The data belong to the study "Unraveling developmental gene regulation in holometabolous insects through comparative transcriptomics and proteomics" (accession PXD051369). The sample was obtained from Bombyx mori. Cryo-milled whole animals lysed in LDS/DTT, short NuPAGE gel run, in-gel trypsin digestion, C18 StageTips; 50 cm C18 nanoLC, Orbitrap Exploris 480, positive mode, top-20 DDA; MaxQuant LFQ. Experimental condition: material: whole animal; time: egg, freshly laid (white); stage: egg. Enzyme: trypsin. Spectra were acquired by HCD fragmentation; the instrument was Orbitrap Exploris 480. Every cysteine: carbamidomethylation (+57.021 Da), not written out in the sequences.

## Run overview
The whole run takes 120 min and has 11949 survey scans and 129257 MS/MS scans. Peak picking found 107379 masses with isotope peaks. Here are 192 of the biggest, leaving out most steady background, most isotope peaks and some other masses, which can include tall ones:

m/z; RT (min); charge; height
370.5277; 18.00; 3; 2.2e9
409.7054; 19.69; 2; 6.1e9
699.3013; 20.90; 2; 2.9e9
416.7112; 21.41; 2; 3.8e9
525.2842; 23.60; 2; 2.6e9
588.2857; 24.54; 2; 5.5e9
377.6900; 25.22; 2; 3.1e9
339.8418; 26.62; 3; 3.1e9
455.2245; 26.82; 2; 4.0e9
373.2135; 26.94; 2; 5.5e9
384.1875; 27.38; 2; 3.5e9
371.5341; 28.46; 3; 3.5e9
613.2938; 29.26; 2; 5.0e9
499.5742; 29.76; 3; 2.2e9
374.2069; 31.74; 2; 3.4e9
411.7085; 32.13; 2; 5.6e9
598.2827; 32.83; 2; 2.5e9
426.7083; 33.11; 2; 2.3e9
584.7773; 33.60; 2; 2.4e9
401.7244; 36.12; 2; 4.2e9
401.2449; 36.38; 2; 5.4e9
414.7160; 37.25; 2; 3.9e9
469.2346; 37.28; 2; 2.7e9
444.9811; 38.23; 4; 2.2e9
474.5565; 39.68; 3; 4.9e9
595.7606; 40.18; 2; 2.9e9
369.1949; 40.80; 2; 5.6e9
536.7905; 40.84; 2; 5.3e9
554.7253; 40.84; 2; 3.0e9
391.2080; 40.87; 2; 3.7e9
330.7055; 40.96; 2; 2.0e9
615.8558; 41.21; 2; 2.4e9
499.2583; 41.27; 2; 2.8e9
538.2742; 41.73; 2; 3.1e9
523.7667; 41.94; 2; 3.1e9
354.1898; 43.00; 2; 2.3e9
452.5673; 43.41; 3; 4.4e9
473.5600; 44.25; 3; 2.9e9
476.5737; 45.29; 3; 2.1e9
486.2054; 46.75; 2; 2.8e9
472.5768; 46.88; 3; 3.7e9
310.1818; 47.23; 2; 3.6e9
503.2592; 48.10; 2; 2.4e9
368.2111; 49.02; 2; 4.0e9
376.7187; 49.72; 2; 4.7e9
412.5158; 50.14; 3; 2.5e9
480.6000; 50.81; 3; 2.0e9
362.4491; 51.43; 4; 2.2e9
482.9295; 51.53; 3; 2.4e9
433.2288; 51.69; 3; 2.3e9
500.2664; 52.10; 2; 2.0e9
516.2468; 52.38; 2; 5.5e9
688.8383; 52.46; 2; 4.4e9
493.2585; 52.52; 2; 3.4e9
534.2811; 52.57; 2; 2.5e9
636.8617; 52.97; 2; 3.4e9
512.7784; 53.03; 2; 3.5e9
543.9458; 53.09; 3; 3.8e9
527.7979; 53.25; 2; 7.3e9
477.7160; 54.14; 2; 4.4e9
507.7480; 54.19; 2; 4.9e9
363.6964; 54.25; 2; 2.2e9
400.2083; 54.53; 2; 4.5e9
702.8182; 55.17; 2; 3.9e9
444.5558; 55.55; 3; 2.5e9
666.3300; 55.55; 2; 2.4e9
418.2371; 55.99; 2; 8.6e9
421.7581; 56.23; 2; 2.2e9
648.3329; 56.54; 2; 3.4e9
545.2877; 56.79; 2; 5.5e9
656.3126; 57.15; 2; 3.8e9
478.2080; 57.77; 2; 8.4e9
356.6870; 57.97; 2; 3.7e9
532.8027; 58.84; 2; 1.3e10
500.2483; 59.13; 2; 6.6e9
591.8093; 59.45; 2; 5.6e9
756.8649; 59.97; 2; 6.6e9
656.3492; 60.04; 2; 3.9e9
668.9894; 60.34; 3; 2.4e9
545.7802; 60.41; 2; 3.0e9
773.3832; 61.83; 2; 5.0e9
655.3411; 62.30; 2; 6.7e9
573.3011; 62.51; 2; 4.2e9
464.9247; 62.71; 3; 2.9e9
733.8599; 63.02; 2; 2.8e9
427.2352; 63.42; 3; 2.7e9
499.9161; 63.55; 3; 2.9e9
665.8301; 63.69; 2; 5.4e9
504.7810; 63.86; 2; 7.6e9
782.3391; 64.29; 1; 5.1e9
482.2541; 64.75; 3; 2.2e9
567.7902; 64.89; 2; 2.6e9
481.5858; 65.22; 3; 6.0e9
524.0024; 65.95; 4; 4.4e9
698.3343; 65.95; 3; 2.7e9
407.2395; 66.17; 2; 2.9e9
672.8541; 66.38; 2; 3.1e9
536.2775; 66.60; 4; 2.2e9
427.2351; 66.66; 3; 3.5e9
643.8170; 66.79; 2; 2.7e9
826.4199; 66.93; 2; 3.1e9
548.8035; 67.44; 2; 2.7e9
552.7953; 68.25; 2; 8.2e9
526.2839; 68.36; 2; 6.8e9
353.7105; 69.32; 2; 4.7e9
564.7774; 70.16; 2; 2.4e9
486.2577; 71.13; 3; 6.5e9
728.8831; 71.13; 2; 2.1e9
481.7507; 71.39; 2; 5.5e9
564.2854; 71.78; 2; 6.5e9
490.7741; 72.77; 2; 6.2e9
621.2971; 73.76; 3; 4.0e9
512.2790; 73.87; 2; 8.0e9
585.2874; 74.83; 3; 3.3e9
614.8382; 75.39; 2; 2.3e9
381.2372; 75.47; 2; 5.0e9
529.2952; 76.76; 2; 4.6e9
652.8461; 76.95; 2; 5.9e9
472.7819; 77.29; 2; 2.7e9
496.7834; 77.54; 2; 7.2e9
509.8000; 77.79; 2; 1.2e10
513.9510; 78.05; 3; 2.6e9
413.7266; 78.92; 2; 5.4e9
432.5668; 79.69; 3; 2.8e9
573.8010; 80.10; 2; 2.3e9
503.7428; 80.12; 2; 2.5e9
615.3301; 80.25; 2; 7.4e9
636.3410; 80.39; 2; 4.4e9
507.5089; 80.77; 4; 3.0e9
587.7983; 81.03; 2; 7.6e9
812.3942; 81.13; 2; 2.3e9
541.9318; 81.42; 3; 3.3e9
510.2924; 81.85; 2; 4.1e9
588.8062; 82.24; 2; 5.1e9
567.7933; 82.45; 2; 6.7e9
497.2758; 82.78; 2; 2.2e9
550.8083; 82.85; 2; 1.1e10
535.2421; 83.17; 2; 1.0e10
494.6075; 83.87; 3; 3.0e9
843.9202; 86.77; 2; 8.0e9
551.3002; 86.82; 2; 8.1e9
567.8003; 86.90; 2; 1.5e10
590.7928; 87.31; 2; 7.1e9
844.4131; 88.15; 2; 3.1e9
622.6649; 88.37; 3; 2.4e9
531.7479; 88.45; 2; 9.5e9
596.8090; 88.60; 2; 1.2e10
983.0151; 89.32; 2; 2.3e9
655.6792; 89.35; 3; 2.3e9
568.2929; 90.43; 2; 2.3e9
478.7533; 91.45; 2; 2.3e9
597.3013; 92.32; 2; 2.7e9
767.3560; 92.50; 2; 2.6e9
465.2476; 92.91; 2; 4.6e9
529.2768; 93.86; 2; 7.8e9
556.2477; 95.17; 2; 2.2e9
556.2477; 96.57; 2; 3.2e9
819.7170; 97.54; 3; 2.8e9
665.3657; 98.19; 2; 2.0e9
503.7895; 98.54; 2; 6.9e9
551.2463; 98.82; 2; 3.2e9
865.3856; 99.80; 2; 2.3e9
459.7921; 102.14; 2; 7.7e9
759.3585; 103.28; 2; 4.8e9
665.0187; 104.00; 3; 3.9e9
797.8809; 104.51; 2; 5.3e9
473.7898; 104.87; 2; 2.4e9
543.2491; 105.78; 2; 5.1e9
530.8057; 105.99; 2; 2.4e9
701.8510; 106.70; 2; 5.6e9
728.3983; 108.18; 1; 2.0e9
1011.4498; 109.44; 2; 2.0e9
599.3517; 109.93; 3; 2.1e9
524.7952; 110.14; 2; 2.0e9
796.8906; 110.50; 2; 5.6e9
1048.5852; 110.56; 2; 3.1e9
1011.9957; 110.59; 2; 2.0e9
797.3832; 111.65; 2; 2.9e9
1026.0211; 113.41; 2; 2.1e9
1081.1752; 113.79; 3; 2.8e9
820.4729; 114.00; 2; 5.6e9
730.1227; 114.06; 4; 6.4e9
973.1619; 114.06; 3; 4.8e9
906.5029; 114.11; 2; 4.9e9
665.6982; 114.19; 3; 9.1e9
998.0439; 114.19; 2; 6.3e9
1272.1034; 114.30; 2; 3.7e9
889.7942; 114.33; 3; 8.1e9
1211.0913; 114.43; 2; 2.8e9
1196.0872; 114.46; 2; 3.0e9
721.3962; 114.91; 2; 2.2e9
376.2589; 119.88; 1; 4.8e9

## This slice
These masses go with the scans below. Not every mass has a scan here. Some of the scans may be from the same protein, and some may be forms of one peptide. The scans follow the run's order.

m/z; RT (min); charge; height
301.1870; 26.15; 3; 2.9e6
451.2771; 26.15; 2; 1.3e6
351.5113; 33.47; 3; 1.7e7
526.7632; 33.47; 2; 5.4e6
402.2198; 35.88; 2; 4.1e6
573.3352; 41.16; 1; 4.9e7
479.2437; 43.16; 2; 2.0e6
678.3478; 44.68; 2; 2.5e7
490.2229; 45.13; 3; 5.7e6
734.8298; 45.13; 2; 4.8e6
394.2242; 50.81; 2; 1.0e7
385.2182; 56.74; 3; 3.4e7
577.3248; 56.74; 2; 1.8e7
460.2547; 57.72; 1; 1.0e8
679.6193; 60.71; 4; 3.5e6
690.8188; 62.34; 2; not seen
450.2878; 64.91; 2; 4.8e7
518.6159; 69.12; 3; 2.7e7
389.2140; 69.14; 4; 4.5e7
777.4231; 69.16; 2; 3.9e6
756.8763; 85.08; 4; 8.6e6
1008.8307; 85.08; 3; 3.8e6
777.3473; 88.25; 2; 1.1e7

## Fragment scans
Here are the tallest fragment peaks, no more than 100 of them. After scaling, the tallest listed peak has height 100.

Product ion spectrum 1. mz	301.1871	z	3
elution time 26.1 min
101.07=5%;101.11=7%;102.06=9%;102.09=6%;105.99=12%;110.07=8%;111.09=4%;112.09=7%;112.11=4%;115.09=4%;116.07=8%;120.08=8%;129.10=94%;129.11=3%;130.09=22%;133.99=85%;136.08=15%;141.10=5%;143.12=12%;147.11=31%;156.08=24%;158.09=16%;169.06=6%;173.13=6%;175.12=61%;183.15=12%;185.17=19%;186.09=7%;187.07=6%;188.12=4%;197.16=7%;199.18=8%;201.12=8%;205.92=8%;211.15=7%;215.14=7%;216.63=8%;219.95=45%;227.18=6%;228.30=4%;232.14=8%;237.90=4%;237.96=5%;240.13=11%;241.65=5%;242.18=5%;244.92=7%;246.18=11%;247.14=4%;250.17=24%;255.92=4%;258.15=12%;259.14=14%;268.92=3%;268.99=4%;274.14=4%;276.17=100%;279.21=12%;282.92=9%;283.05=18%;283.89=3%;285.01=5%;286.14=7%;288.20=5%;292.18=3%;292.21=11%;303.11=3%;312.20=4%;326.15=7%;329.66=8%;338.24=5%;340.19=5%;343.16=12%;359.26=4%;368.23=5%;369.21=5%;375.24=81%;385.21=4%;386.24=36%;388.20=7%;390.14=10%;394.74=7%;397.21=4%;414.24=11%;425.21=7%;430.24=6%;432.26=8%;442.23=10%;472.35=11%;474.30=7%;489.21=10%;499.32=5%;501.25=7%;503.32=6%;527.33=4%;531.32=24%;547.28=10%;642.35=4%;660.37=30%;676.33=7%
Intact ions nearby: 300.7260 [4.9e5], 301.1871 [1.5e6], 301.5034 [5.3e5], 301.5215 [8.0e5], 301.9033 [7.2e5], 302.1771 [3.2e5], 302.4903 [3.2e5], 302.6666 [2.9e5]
Peak assignments:
175.12	y1 +R
276.17	y2 +T
375.24	y3 +V
188.12	y3^2
474.30	y4 +V
531.32	y5 +G
660.37	y6 +E
394.74	y7^2 +K
242.18	b2 +IK
527.33	b5 +EGV
158.09	y1-17
259.14	y2-17
642.35	y6-18
499.32	a5
286.14	internal EGV
101.11	imm. K
102.06	imm. E
112.09	imm. R-17
129.11	imm. R
Peptide matches: {"IKEGVVTR": "99%"}
From: NADP-dependent oxidoreductase domain-containing protein (A0A8R1WG51)

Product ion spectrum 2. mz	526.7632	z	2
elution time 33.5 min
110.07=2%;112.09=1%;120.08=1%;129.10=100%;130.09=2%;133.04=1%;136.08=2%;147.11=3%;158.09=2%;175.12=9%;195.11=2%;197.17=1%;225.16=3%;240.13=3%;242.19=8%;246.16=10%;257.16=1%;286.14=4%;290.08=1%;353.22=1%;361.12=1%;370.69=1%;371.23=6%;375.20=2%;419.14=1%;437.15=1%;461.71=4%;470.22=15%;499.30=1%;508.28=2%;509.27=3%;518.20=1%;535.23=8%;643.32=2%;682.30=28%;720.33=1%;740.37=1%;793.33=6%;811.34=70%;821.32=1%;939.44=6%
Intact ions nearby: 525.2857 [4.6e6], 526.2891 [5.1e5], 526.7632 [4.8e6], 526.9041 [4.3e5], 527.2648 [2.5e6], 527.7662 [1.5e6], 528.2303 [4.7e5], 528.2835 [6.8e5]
Peak assignments:
175.12	y1 +R
246.16	y2 +A
375.20	y3 +E
535.23	y4 +C
682.30	y5 +F
811.34	y6 +E
939.44	y7 +K
470.22	y7^2
242.19	b2 +LK
371.23	b3 +E
158.09	y1-17
518.20	y4-17
793.33	y6-18
461.71	y7-17^2
225.16	b2-17
353.22	b3-18
290.08	internal CE
361.12	internal CEA
419.14	internal EFC-18
437.15	internal EFC
112.09	imm. R-17
120.08	imm. F
133.04	imm. C(cam)
Peptide matches: {"LKEFCEAR": "99%"}
From: NADP-dependent oxidoreductase domain-containing protein (A0A8R1WG51)

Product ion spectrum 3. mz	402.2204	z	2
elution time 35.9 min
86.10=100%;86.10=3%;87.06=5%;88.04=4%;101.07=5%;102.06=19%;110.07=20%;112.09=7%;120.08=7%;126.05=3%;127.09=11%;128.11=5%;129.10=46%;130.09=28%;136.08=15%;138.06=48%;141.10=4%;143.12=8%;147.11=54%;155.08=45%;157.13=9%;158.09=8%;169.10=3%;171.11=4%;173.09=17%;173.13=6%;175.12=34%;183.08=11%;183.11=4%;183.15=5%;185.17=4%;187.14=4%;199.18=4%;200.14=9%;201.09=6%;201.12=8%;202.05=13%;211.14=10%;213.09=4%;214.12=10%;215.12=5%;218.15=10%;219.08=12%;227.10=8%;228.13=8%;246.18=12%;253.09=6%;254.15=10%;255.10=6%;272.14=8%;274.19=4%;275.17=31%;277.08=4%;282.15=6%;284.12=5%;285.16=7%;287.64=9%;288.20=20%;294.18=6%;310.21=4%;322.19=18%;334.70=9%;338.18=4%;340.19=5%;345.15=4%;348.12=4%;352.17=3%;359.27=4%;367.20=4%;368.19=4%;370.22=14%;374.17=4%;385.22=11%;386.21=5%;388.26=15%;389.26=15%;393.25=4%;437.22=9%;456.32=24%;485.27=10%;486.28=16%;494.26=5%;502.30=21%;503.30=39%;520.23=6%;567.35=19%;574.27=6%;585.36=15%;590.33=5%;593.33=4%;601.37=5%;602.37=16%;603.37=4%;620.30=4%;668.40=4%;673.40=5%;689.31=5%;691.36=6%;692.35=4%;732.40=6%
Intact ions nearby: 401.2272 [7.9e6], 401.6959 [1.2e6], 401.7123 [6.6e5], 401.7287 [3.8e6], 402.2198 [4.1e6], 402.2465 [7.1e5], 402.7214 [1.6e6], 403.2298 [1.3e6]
Peak assignments:
147.11	y1 +K
246.18	y2 +V
359.27	y3 +L
456.32	y4 +P
585.36	y5 +E
732.40	y6 +M(ox)
219.08	b2 +AM(ox)
348.12	b3 +E
129.10	y1-18
130.09	y1-17
567.35	y5-18
668.40	y6-64
155.08	b2-64
284.12	b3-64
494.26	b5-64
593.33	b6-64
370.22	parent-64^2
310.21	internal PLV
340.19	internal EPL
86.10	imm. L/I
102.06	imm. E
Peptide matches: {"AM(ox)EPLVK": "99%"}
From: NADP-dependent oxidoreductase domain-containing protein (A0A8R1WG51)

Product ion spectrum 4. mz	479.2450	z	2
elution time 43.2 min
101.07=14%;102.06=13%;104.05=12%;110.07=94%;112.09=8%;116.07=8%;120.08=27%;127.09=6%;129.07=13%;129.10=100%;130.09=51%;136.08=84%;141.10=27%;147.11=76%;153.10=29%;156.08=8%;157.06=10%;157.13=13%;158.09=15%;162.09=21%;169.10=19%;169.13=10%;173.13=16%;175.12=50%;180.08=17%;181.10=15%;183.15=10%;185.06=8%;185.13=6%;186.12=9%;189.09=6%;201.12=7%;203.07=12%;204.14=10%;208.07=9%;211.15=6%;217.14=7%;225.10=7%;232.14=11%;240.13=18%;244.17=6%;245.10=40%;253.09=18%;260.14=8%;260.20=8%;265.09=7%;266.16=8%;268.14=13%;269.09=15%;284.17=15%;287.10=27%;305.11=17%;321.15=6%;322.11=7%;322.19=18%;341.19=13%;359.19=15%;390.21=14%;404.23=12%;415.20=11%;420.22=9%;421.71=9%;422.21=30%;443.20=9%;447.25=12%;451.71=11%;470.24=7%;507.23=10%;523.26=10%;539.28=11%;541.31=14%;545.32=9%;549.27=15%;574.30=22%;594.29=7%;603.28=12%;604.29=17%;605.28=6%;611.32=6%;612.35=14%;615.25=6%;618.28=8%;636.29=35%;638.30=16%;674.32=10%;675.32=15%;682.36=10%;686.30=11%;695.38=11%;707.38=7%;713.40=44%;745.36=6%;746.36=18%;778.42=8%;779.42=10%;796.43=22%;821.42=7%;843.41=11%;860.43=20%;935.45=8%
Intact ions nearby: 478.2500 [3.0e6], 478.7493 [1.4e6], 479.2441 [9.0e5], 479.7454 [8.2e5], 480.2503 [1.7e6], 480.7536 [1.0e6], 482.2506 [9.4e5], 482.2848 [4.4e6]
Peak assignments:
147.11	y1 +K
284.17	y2 +H
341.19	y3 +G
541.31	y5 +SL
612.35	y6 +A
713.40	y7 +T
860.43	y8 +M(ox)
245.10	b2 +PM(ox)
674.32	b7
129.10	y1-18
130.09	y1-17
266.16	y2-18
695.38	y7-18
796.43	y8-64
843.41	y8-17
421.71	y8-18^2
422.21	y8-17^2
181.10	b2-64
447.25	parent-64^2
470.24	parent-18^2
104.05	imm. M
110.07	imm. H
Peptide matches: {"PM(ox)TASLGHK": "99%"}
From: NADP-dependent oxidoreductase domain-containing protein (A0A8R1WG51)

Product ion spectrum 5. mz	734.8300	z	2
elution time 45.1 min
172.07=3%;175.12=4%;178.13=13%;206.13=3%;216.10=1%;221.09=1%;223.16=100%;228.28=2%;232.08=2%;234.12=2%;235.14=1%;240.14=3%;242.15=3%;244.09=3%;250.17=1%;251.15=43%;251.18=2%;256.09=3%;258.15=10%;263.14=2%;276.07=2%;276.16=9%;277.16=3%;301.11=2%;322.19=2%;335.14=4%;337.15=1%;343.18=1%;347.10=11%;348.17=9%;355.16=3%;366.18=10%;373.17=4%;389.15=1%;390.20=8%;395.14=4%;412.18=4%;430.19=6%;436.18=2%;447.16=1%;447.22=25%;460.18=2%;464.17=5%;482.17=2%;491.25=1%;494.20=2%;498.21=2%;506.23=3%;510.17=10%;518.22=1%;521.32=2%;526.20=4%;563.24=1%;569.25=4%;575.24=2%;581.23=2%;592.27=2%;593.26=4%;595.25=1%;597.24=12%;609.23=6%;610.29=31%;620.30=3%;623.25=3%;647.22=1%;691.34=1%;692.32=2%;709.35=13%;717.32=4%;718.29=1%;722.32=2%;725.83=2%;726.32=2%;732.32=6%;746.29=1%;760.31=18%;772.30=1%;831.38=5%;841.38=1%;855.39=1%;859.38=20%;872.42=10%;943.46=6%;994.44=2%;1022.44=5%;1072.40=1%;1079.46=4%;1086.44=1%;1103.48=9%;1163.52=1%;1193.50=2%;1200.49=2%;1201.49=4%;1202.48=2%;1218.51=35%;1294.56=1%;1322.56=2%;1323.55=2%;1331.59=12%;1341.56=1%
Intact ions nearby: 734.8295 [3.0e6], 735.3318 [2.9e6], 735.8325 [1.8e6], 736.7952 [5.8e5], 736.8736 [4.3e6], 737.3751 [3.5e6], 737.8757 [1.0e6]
Peak assignments:
276.16	y2 +EK
390.20	y3 +N
447.22	y4 +G
610.29	y5 +Y
709.35	y6 +V
872.42	y7 +Y
943.46	y8 +A
1103.48	y9 +C
1218.51	y10 +D
1331.59	y11 +I
251.15	b2 +HI
366.18	b3 +D
526.20	b4 +C
597.24	b5 +A
760.31	b6 +Y
859.38	b7 +V
430.19	b7^2
1022.44	b8 +Y
1079.46	b9 +G
1193.50	b10 +N
1322.56	b11 +E
258.15	y2-18
373.17	y3-17
592.27	y5-18
593.26	y5-17
691.34	y6-18
692.32	y6-17
855.39	y7-17
1200.49	y10-18
1201.49	y10-17
348.17	b3-18
841.38	b7-18
223.16	a2
498.21	a4
569.25	a5
732.32	a6
831.38	a7
994.44	a8
725.83	parent-18^2
726.32	parent-17^2
172.07	internal GN
216.10	internal NE-28
221.09	internal YG
232.08	internal CA
235.14	internal YV-28
244.09	internal NE
263.14	internal YV
276.07	internal DC
301.11	internal GNE
335.14	internal YGN
347.10	internal DCA
389.15	internal IDC
395.14	internal CAY
460.18	internal IDCA
494.20	internal CAYV
510.17	internal DCAY
1323.55	b11+i
Peptide matches: {"HIDCAYVYGNEK": "99%"}
From: NADP-dependent oxidoreductase domain-containing protein (A0A8R1WG51)

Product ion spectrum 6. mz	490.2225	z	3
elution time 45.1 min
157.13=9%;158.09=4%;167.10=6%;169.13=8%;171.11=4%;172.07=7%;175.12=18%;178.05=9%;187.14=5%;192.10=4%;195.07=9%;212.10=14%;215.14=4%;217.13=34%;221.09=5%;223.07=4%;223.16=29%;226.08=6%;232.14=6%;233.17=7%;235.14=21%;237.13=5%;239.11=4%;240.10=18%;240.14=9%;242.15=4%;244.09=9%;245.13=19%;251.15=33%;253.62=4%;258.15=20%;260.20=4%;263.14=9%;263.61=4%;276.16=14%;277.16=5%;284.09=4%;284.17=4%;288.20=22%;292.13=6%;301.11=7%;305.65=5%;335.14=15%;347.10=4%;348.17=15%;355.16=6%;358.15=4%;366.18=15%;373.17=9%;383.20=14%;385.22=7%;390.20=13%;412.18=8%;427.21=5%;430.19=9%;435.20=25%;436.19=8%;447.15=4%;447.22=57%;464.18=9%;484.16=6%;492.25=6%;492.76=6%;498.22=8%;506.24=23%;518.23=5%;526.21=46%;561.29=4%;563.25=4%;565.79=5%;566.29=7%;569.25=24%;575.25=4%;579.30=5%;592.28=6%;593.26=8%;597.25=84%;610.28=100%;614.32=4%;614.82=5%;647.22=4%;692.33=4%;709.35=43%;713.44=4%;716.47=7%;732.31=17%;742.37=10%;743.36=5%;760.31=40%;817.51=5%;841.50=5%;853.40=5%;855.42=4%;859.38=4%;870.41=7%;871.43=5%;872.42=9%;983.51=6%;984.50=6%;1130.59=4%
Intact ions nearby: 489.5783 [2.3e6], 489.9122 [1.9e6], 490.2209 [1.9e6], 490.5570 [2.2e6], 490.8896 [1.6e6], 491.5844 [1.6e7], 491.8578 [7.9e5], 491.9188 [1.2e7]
Same neutral mass as scan 5, in a different charge state and at about the same time. Shared peaks include scan 5's b7, b7^2, y2, y3, y4, y5, y6 and y7.
Peak assignments:
276.16	y2 +EK
390.20	y3 +N
447.22	y4 +G
610.28	y5 +Y
305.65	y5^2
709.35	y6 +V
872.42	y7 +Y
251.15	b2 +HI
366.18	b3 +D
526.21	b4 +C
263.61	b4^2
597.25	b5 +A
760.31	b6 +Y
859.38	b7 +V
430.19	b7^2
258.15	y2-18
373.17	y3-17
593.26	y5-17
692.33	y6-17
348.17	b3-18
223.16	a2
498.22	a4
569.25	a5
732.31	a6
172.07	internal GN
221.09	internal YG
226.08	internal NE-18
235.14	internal YV-28
244.09	internal NE
263.14	internal YV
301.11	internal GNE
335.14	internal YGN
347.10	internal DCA
464.18	internal YGNE
Peptide matches: {"HIDCAYVYGNEK": "99%"}
From: NADP-dependent oxidoreductase domain-containing protein (A0A8R1WG51)

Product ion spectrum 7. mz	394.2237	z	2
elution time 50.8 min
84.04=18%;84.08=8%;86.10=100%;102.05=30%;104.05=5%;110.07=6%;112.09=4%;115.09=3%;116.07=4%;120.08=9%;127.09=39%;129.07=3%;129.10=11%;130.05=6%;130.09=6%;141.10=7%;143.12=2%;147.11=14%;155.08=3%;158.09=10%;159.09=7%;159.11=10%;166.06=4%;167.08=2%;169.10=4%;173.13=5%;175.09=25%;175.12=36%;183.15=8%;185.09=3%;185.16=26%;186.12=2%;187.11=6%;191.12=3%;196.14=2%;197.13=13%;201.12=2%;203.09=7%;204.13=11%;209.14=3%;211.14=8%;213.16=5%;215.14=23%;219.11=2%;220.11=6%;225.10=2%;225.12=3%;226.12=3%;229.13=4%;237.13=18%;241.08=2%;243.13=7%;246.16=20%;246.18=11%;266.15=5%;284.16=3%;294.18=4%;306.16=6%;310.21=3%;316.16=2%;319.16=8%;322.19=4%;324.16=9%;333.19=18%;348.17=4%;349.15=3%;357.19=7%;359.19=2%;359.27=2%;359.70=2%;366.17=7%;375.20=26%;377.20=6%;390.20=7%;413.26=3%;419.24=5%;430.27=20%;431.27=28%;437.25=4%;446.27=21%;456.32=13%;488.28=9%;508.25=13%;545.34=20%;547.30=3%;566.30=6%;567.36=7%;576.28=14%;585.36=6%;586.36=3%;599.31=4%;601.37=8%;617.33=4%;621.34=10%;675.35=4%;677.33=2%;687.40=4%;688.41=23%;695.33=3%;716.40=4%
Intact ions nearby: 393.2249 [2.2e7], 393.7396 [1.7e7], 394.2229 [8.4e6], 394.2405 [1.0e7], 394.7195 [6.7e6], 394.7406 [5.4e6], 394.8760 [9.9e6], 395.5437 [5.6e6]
Against scan 3, the neutral mass is about 15.99 Da lighter. Recurring here: scan 3's y1, y2, y3, y4 and y5. Shifted by that mass: that scan's b2 to 203.09, y6 to 716.40.
Peak assignments:
147.11	y1 +K
246.18	y2 +V
359.27	y3 +L
456.32	y4 +P
585.36	y5 +E
716.40	y6 +M
203.09	b2 +AM
129.10	y1-18
130.09	y1-17
567.36	y5-18
175.09	a2
310.21	internal PLV
84.04	imm. E-18
84.08	imm. K-17
86.10	imm. L/I
102.05	imm. E
104.05	imm. M
Peptide matches: {"AMEPLVK": "99%"}
From: NADP-dependent oxidoreductase domain-containing protein (A0A8R1WG51)
Likely co-fragmented peptide: VHSLEELEAR, charge 3, m/z 394.88; its peaks: y1 175.12, b2 237.13, y2 246.16, b3 324.16, y3 375.20, b4 437.25, y4 488.28, b5 566.30, y5 617.33, b6 695.33

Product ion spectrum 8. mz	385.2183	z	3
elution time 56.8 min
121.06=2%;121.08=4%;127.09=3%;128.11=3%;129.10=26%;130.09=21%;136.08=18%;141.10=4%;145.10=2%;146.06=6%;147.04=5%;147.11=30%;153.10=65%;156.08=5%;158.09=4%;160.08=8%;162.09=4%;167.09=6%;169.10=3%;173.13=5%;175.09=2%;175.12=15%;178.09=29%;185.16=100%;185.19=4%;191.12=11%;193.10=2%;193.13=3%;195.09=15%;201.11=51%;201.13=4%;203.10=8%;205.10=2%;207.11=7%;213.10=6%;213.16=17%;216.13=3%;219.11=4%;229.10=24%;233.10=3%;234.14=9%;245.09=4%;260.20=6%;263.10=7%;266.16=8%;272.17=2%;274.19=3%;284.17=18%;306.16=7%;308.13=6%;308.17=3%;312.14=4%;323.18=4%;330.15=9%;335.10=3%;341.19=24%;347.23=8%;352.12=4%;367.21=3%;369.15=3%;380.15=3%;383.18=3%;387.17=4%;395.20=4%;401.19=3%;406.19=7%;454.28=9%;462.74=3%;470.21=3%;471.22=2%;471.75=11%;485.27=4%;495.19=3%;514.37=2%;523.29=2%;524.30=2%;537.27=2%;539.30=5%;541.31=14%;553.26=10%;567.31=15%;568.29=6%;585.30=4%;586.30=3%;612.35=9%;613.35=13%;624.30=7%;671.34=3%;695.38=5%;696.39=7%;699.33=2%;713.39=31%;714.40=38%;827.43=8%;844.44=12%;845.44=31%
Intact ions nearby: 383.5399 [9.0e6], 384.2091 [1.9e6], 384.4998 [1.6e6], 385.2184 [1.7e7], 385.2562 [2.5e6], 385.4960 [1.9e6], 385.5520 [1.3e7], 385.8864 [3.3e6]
Relative to scan 4, this peptide measures about 196.16 Da heavier. The peaks in common include scan 4's y1, y2, y3, y5, y6 and y7.
Peak assignments:
147.11	y1 +K
284.17	y2 +H
341.19	y3 +G
454.28	y4 +L
541.31	y5 +S
612.35	y6 +A
713.39	y7 +T
844.44	y8 +M
213.16	b2 +LV
613.35	b6
129.10	y1-18
130.09	y1-17
266.16	y2-18
323.18	y3-18
695.38	y7-18
185.16	a2
308.17	internal LGH
312.14	internal PMT-18
330.15	internal PMT
395.20	internal SLGH
401.19	internal PMTA
Peptide matches: {"LVPMTASLGHK": "99%"}
From: NADP-dependent oxidoreductase domain-containing protein (A0A8R1WG51)

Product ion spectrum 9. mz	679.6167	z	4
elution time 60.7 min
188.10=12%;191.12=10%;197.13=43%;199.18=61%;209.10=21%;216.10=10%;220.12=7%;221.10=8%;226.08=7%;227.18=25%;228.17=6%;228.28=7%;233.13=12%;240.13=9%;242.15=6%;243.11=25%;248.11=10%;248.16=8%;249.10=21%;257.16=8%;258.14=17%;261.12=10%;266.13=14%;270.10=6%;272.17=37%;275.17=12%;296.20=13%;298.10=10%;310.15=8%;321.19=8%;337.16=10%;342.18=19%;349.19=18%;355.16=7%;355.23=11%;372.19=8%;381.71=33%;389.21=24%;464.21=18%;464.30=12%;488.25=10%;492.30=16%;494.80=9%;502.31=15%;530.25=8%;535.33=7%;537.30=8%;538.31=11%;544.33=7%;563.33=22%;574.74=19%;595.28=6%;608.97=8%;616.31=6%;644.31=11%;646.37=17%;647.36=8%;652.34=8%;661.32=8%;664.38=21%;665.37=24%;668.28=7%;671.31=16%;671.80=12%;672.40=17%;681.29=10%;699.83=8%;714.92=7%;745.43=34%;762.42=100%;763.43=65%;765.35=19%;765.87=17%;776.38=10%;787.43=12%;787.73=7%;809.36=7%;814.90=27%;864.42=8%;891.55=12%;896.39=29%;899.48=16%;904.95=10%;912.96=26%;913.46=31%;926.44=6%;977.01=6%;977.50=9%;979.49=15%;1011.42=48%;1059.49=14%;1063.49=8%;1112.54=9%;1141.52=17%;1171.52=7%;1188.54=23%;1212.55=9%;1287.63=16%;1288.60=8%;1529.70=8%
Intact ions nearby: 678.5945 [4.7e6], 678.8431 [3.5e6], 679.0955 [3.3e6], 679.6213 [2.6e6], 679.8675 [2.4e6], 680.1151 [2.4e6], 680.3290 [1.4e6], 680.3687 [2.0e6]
Peak assignments:
275.17	y2 +QK
389.21	y3 +N
502.31	y4 +L
665.37	y5 +Y
762.42	y6 +P
381.71	y6^2
899.48	y7 +H
1059.49	y8 +C
530.25	y8^2
1188.54	y9 +E
1287.63	y10 +V
644.31	y10^2
1529.70	y12 +NQ
765.35	y12^2
814.90	y13^2 +V
864.42	y14^2 +V
912.96	y15^2 +P
608.97	y15^3
977.01	y16^2 +K
787.73	y20^3
227.18	b2 +LL
355.23	b3 +Q
492.30	b4 +H
563.33	b5 +A
664.38	b6 +T
763.43	b7 +V
891.55	b8 +K
494.80	b9^2 +P
544.33	b10^2 +V
714.92	b13^2 +VNQ
257.16	y2-18
258.14	y2-17
372.19	y3-17
1171.52	y9-17
699.83	y11-17^2
646.37	b6-18
647.36	b6-17
745.43	b7-18
535.33	b10-18^2
199.18	a2
464.30	a4
197.13	internal PV
209.10	internal HA
228.17	internal VK
233.13	internal PY-28
242.15	internal LQ
243.11	internal NQ
261.12	internal PY
266.13	internal QH
270.10	internal CH-28
296.20	internal PVV
298.10	internal CH
342.18	internal VNQ
488.25	internal PYLN
616.31	internal PYLNQ
913.46	y15^2+i
Peptide matches: {"LLQHATVKPVVNQVECHPYLNQK": "99%"}
From: NADP-dependent oxidoreductase domain-containing protein (A0A8R1WG51)

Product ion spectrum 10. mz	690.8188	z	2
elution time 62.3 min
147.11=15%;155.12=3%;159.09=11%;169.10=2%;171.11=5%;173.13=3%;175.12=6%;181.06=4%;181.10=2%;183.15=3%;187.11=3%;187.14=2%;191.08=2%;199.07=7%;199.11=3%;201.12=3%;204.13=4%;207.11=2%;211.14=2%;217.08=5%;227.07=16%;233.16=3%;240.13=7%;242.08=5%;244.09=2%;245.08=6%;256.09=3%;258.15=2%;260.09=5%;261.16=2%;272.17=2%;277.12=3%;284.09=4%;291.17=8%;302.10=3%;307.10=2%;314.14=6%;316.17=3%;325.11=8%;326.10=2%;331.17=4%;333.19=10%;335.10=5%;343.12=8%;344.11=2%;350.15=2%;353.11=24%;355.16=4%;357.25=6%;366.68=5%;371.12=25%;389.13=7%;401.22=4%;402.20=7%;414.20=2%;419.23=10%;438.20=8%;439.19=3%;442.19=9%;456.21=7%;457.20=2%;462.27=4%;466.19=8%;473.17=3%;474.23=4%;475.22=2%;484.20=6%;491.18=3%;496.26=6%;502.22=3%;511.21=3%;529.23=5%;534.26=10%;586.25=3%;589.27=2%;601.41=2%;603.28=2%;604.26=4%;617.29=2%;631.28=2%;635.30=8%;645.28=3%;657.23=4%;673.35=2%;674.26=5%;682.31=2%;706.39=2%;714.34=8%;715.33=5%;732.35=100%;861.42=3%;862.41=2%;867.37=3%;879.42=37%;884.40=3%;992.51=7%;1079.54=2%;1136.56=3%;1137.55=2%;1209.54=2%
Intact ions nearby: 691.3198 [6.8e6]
Peak assignments:
147.11	y1 +K
204.13	y2 +G
291.17	y3 +S
419.23	y4 +Q
534.26	y5 +D
635.30	y6 +T
732.35	y7 +P
366.68	y7^2
879.42	y8 +F
992.51	y9 +L
1079.54	y10 +S
1136.56	y11 +G
245.08	b2 +ED
302.10	b3 +G
389.13	b4 +S
502.22	b5 +L
187.11	y2-17
401.22	y4-18
402.20	y4-17
617.29	y6-18
714.34	y7-18
715.33	y7-17
861.42	y8-18
227.07	b2-18
284.09	b3-18
371.12	b4-18
484.20	b5-18
631.28	b6-18
217.08	a2
682.31	parent-17^2
171.11	internal PT-28
173.13	internal SL-28
181.10	internal PT-18
199.11	internal PT
201.12	internal SL
233.16	internal LF-28
240.13	internal GSL-18
242.08	internal DGS-18
244.09	internal DQ
258.15	internal GSL
260.09	internal DGS
261.16	internal LF
314.14	internal PTD
442.19	internal PTDQ
529.23	internal PTDQS
Peptide matches: {"EDGSLFPTDQSGK": "99%"}
From: NADP-dependent oxidoreductase domain-containing protein (A0A8R1WG51)

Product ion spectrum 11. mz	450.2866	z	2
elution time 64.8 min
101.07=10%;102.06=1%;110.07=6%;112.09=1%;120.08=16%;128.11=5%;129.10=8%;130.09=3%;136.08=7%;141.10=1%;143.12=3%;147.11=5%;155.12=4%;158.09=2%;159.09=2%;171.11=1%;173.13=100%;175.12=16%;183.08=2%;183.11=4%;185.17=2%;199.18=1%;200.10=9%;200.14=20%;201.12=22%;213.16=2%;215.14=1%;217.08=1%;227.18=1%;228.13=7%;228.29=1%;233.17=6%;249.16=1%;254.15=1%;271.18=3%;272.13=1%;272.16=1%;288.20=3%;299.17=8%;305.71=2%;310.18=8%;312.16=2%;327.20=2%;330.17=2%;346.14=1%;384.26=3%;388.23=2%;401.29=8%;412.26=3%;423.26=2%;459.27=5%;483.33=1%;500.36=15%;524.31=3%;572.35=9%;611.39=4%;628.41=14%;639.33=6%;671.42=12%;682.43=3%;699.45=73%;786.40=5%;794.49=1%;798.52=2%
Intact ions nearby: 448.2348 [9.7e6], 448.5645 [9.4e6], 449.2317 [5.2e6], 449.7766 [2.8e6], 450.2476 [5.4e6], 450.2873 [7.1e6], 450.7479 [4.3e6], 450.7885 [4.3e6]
Peak assignments:
175.12	y1 +R
288.20	y2 +I
401.29	y3 +L
500.36	y4 +V
628.41	y5 +Q
699.45	y6 +A
798.52	y7 +V
201.12	b2 +TV
272.16	b3 +A
158.09	y1-17
271.18	y2-17
384.26	y3-17
483.33	y4-17
611.39	y5-17
682.43	y6-17
183.11	b2-18
254.15	b3-18
173.13	a2
143.12	internal VA-28
171.11	internal VA
185.17	internal VL-28
199.18	internal LI-28
200.10	internal AQ
200.14	internal QV-28
213.16	internal VL
227.18	internal LI
228.13	internal QV
299.17	internal VAQ
412.26	internal AQVL
101.07	imm. Q
112.09	imm. R-17
Peptide matches: {"TVAQVLIR": "99%"}
From: NADP-dependent oxidoreductase domain-containing protein (A0A8R1WG51)

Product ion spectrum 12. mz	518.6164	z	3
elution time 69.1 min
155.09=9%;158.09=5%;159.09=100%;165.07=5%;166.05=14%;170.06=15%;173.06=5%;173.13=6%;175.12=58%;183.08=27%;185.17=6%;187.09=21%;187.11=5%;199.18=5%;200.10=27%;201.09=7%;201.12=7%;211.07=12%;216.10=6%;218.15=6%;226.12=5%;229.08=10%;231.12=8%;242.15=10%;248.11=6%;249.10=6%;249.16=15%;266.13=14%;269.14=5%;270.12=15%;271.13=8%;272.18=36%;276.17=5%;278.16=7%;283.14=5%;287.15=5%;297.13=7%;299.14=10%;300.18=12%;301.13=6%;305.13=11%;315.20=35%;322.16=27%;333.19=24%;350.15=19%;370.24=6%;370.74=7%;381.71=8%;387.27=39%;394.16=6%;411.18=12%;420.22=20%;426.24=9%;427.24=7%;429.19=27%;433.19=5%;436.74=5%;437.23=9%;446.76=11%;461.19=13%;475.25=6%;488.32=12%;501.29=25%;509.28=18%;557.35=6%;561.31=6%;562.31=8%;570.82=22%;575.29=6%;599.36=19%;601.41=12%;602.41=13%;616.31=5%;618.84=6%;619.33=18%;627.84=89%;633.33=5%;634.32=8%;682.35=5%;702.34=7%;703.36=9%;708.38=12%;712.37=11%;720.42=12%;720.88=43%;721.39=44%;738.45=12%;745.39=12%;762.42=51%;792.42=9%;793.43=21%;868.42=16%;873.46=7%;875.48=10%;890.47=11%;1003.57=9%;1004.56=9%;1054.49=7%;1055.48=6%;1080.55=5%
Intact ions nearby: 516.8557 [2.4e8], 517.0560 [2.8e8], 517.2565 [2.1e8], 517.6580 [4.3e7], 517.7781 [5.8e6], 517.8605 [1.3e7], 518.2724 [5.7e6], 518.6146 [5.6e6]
Peak assignments:
175.12	y1 +R
387.27	y3 +LV
599.36	y5 +PD
446.76	y7^2 +HR
570.82	y9^2 +TF
627.84	y10^2 +N
720.88	y11^2 +W
158.09	y1-17
875.48	y7-17
562.31	y9-17^2
618.84	y10-18^2
619.33	y10-17^2
712.37	y11-17^2
575.29	b9-18^2
272.18	a2
159.09	imm. W
721.39	y11^2+i
Peptide matches: {"LWNTFHRPDLVR": "99%"}
From: NADP-dependent oxidoreductase domain-containing protein (A0A8R1WG51)

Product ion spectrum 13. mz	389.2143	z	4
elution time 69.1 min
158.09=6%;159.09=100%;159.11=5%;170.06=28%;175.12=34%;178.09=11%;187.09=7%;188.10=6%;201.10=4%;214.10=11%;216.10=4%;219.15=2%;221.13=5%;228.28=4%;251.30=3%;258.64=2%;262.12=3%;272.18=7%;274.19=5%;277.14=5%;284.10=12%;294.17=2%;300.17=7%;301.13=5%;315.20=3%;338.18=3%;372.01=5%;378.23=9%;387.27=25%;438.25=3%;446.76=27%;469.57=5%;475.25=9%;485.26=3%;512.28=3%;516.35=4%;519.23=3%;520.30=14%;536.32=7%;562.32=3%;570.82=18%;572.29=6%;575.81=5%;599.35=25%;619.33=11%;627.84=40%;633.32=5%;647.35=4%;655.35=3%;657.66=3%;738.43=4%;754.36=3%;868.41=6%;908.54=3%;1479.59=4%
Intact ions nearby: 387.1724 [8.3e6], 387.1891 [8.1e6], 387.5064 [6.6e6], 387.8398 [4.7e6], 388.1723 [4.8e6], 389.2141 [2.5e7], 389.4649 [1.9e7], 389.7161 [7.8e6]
Same neutral mass as scan 12, at another charge and at about the same time. The peaks in common include that scan's y1, y3, y5, y7^2, y9^2 and y10^2.
Peak assignments:
175.12	y1 +R
274.19	y2 +V
387.27	y3 +L
599.35	y5 +PD
378.23	y6^2 +R
446.76	y7^2 +H
520.30	y8^2 +F
570.82	y9^2 +T
627.84	y10^2 +N
300.17	b2 +LW
158.09	y1-17
738.43	y6-17
438.25	y7-17^2
619.33	y10-17^2
272.18	a2
188.10	internal NT-28
216.10	internal NT
294.17	internal HR
301.13	internal WN
159.09	imm. W
Peptide matches: {"LWNTFHRPDLVR": "99%"}
From: NADP-dependent oxidoreductase domain-containing protein (A0A8R1WG51)

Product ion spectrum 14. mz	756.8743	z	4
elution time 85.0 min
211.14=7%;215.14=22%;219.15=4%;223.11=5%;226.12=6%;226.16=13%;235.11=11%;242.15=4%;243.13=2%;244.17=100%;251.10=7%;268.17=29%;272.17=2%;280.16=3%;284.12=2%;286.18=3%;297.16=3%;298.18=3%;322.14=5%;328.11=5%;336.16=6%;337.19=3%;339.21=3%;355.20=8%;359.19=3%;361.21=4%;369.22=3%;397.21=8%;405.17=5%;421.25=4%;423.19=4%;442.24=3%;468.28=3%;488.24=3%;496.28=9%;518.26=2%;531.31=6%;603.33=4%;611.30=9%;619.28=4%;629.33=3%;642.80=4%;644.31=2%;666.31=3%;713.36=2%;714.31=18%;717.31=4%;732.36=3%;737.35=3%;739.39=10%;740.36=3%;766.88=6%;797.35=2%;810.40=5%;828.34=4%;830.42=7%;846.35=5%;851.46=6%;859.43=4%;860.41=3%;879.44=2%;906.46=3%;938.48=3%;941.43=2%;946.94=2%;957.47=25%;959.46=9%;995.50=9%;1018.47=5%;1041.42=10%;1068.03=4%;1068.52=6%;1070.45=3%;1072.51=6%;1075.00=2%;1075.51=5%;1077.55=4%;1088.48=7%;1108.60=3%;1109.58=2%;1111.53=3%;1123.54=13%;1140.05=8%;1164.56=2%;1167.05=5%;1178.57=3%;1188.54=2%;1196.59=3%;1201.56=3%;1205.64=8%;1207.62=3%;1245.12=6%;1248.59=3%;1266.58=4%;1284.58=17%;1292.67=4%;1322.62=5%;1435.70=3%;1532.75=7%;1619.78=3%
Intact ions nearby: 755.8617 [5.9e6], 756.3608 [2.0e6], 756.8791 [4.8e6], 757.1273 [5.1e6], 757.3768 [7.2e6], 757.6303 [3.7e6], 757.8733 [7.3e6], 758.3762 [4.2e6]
Peak assignments:
244.17	y2 +PK
359.19	y3 +D
488.24	y4 +E
619.28	y5 +M
732.36	y6 +L
860.41	y7 +Q
957.47	y8 +P
1072.51	y9 +D
1284.58	y11 +PD
642.80	y11^2
1068.03	y18^2
1111.53	y19^2 +S
1140.05	y20^2 +G
1196.59	y21^2 +L
1245.12	y22^2 +P
830.42	y22^3
859.43	y23^3 +S
215.14	b2 +IT
286.18	b3 +A
226.16	y2-18
1266.58	y11-18
268.17	b3-18
518.26	b5-18
211.14	internal PL
223.11	internal YS-28
226.12	internal PQ
235.11	internal AY
242.15	internal QL
251.10	internal YS
280.16	internal SPL-18
298.18	internal SPL
322.14	internal AYS
328.11	internal PDD
336.16	internal TAY
339.21	internal PQL
355.20	internal SPLG
423.19	internal TAYS
666.31	internal PDDPQL
714.31	internal PQLMED
Peptide matches: {"ITAYSPLGSPDRPWAKPDDPQLMEDPK": "99%"}
From: NADP-dependent oxidoreductase domain-containing protein (A0A8R1WG51)

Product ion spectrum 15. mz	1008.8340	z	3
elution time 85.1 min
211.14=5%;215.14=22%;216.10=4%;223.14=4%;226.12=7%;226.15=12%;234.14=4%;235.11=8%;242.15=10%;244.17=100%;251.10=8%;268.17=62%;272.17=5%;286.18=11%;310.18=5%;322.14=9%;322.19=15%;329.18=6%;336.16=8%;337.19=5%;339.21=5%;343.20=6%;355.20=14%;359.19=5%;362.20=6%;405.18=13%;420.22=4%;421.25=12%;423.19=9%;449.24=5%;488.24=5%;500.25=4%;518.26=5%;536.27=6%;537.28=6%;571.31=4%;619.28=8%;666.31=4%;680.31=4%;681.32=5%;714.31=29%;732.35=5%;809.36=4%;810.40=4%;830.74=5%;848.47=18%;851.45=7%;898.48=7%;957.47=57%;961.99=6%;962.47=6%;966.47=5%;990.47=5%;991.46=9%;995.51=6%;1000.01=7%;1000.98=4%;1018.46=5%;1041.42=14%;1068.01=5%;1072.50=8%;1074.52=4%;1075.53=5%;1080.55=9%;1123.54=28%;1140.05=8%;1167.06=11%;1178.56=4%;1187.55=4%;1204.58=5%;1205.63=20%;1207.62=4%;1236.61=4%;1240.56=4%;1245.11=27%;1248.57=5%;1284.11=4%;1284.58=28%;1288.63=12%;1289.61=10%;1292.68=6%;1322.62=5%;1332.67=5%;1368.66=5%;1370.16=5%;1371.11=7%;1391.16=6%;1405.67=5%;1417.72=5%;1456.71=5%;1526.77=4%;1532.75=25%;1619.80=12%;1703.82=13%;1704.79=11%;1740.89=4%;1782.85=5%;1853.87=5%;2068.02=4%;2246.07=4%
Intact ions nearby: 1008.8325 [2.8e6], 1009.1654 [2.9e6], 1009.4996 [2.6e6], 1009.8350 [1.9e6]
The same neutral mass as scan 14, at another charge and at about the same time. Shared peaks include scan 14's y5, y6, y8, y9, y11, y18^2, y20^2 and y22^2.
Peak assignments:
244.17	y2 +PK
359.19	y3 +D
488.24	y4 +E
619.28	y5 +M
732.35	y6 +L
957.47	y8 +PQ
1072.50	y9 +D
1284.58	y11 +PD
961.99	y16^2
1068.01	y18^2 +PD
1140.05	y20^2 +GS
1245.11	y22^2 +PL
1288.63	y23^2 +S
1370.16	y24^2 +Y
1405.67	y25^2 +A
215.14	b2 +IT
286.18	b3 +A
449.24	b4 +Y
536.27	b5 +S
1740.89	b16
2068.02	b19 +PDD
1391.16	b25^2
226.15	y2-18
1236.61	y22-17^2
268.17	b3-18
518.26	b5-18
1074.52	b20-17^2
421.25	a4
211.14	internal PL
226.12	internal PQ
235.11	internal AY
242.15	internal QL
251.10	internal YS
322.14	internal AYS
336.16	internal TAY
339.21	internal PQL
355.20	internal SPLG
423.19	internal TAYS
666.31	internal PDDPQL
714.31	internal PQLMED
Peptide matches: {"ITAYSPLGSPDRPWAKPDDPQLMEDPK": "99%"}
From: NADP-dependent oxidoreductase domain-containing protein (A0A8R1WG51)

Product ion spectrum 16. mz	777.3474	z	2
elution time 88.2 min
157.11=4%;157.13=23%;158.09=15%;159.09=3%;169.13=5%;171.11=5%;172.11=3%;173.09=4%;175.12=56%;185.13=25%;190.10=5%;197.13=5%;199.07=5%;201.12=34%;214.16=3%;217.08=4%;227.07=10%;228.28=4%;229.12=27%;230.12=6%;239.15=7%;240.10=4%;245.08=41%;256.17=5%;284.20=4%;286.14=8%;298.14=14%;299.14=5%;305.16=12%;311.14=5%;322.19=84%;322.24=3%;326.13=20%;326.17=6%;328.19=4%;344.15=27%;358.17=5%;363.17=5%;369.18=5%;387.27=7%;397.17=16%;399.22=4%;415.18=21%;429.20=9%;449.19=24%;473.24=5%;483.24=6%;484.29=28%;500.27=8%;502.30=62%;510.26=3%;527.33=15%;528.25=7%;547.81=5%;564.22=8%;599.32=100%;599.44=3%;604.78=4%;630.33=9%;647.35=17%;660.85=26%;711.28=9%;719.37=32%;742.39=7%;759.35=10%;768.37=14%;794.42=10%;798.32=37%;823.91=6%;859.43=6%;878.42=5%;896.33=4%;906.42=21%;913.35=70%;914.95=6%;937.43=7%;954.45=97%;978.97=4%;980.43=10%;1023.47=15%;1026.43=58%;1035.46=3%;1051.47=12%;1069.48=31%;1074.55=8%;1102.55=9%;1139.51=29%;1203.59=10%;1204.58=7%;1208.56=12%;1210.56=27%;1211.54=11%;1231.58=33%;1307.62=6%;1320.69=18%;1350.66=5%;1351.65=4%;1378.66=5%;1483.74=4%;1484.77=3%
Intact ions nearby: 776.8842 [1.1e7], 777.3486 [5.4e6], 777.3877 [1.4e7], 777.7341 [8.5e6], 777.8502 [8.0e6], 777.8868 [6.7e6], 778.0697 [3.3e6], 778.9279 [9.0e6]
Peak assignments:
175.12	y1 +R
449.19	y4 +CGG
564.22	y5 +D
711.28	y6 +F
798.32	y7 +S
913.35	y8 +D
1026.43	y9 +I
1139.51	y10 +L
1210.56	y11 +A
245.08	b2 +ED
344.15	b3 +V
415.18	b4 +A
157.11	y1-18
158.09	y1-17
227.07	b2-18
326.13	b3-18
397.17	b4-18
510.26	b5-18
217.08	a2
284.20	internal VAL
286.14	internal DVA
399.22	internal DVAL
Peptide matches: {"EDVALIDSFDCGGR": "99%"}
From: NADP-dependent oxidoreductase domain-containing protein (A0A8R1WG51)
Likely co-fragmented peptide: DIVRDCFPVEFR, charge 2, m/z 776.88; its peaks: b2 229.12, y2 322.19, b3 328.19, b4 484.29, b5 599.32, y5 647.35, b6 759.35, y6 794.42, b7 906.42, y7 954.45, y8 1069.48, b10 1231.58

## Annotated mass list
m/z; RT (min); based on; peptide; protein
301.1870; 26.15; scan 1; IKEGVVTR; NADP-dependent oxidoreductase domain-containing protein (A0A8R1WG51)
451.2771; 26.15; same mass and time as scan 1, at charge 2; IKEGVVTR; NADP-dependent oxidoreductase domain-containing protein (A0A8R1WG51)
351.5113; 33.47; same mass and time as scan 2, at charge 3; LKEFCEAR; NADP-dependent oxidoreductase domain-containing protein (A0A8R1WG51)
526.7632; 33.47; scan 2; LKEFCEAR; NADP-dependent oxidoreductase domain-containing protein (A0A8R1WG51)
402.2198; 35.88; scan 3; AM(ox)EPLVK; NADP-dependent oxidoreductase domain-containing protein (A0A8R1WG51)
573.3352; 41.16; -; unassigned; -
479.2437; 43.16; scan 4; PM(ox)TASLGHK; NADP-dependent oxidoreductase domain-containing protein (A0A8R1WG51)
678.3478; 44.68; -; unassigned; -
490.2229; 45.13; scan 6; HIDCAYVYGNEK; NADP-dependent oxidoreductase domain-containing protein (A0A8R1WG51)
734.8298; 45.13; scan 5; HIDCAYVYGNEK; NADP-dependent oxidoreductase domain-containing protein (A0A8R1WG51)
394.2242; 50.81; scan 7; AMEPLVK; NADP-dependent oxidoreductase domain-containing protein (A0A8R1WG51)
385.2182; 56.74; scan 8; LVPMTASLGHK; NADP-dependent oxidoreductase domain-containing protein (A0A8R1WG51)
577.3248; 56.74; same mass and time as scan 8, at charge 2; LVPMTASLGHK; NADP-dependent oxidoreductase domain-containing protein (A0A8R1WG51)
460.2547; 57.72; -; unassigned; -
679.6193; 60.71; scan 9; LLQHATVKPVVNQVECHPYLNQK; NADP-dependent oxidoreductase domain-containing protein (A0A8R1WG51)
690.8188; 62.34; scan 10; EDGSLFPTDQSGK; NADP-dependent oxidoreductase domain-containing protein (A0A8R1WG51)
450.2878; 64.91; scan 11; TVAQVLIR; NADP-dependent oxidoreductase domain-containing protein (A0A8R1WG51)
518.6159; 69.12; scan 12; LWNTFHRPDLVR; NADP-dependent oxidoreductase domain-containing protein (A0A8R1WG51)
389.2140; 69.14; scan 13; LWNTFHRPDLVR; NADP-dependent oxidoreductase domain-containing protein (A0A8R1WG51)
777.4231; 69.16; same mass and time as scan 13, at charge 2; LWNTFHRPDLVR; NADP-dependent oxidoreductase domain-containing protein (A0A8R1WG51)
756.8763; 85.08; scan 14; ITAYSPLGSPDRPWAKPDDPQLMEDPK; NADP-dependent oxidoreductase domain-containing protein (A0A8R1WG51)
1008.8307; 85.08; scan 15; ITAYSPLGSPDRPWAKPDDPQLMEDPK; NADP-dependent oxidoreductase domain-containing protein (A0A8R1WG51)
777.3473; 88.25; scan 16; EDVALIDSFDCGGR; NADP-dependent oxidoreductase domain-containing protein (A0A8R1WG51)

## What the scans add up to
- Scans 1, 2, 3, 4, 5, 6, 7, 8, 9, 10, 11, 12, 13, 14, 15 and 16: 12 peptides of NADP-dependent oxidoreductase domain-containing protein (A0A8R1WG51). These scans cover residues 44-55, 65-72, 81-92, 120-132, 146-152, 172-194, 196-203, 207-233, 244-251 and 284-308 of its 317 residues.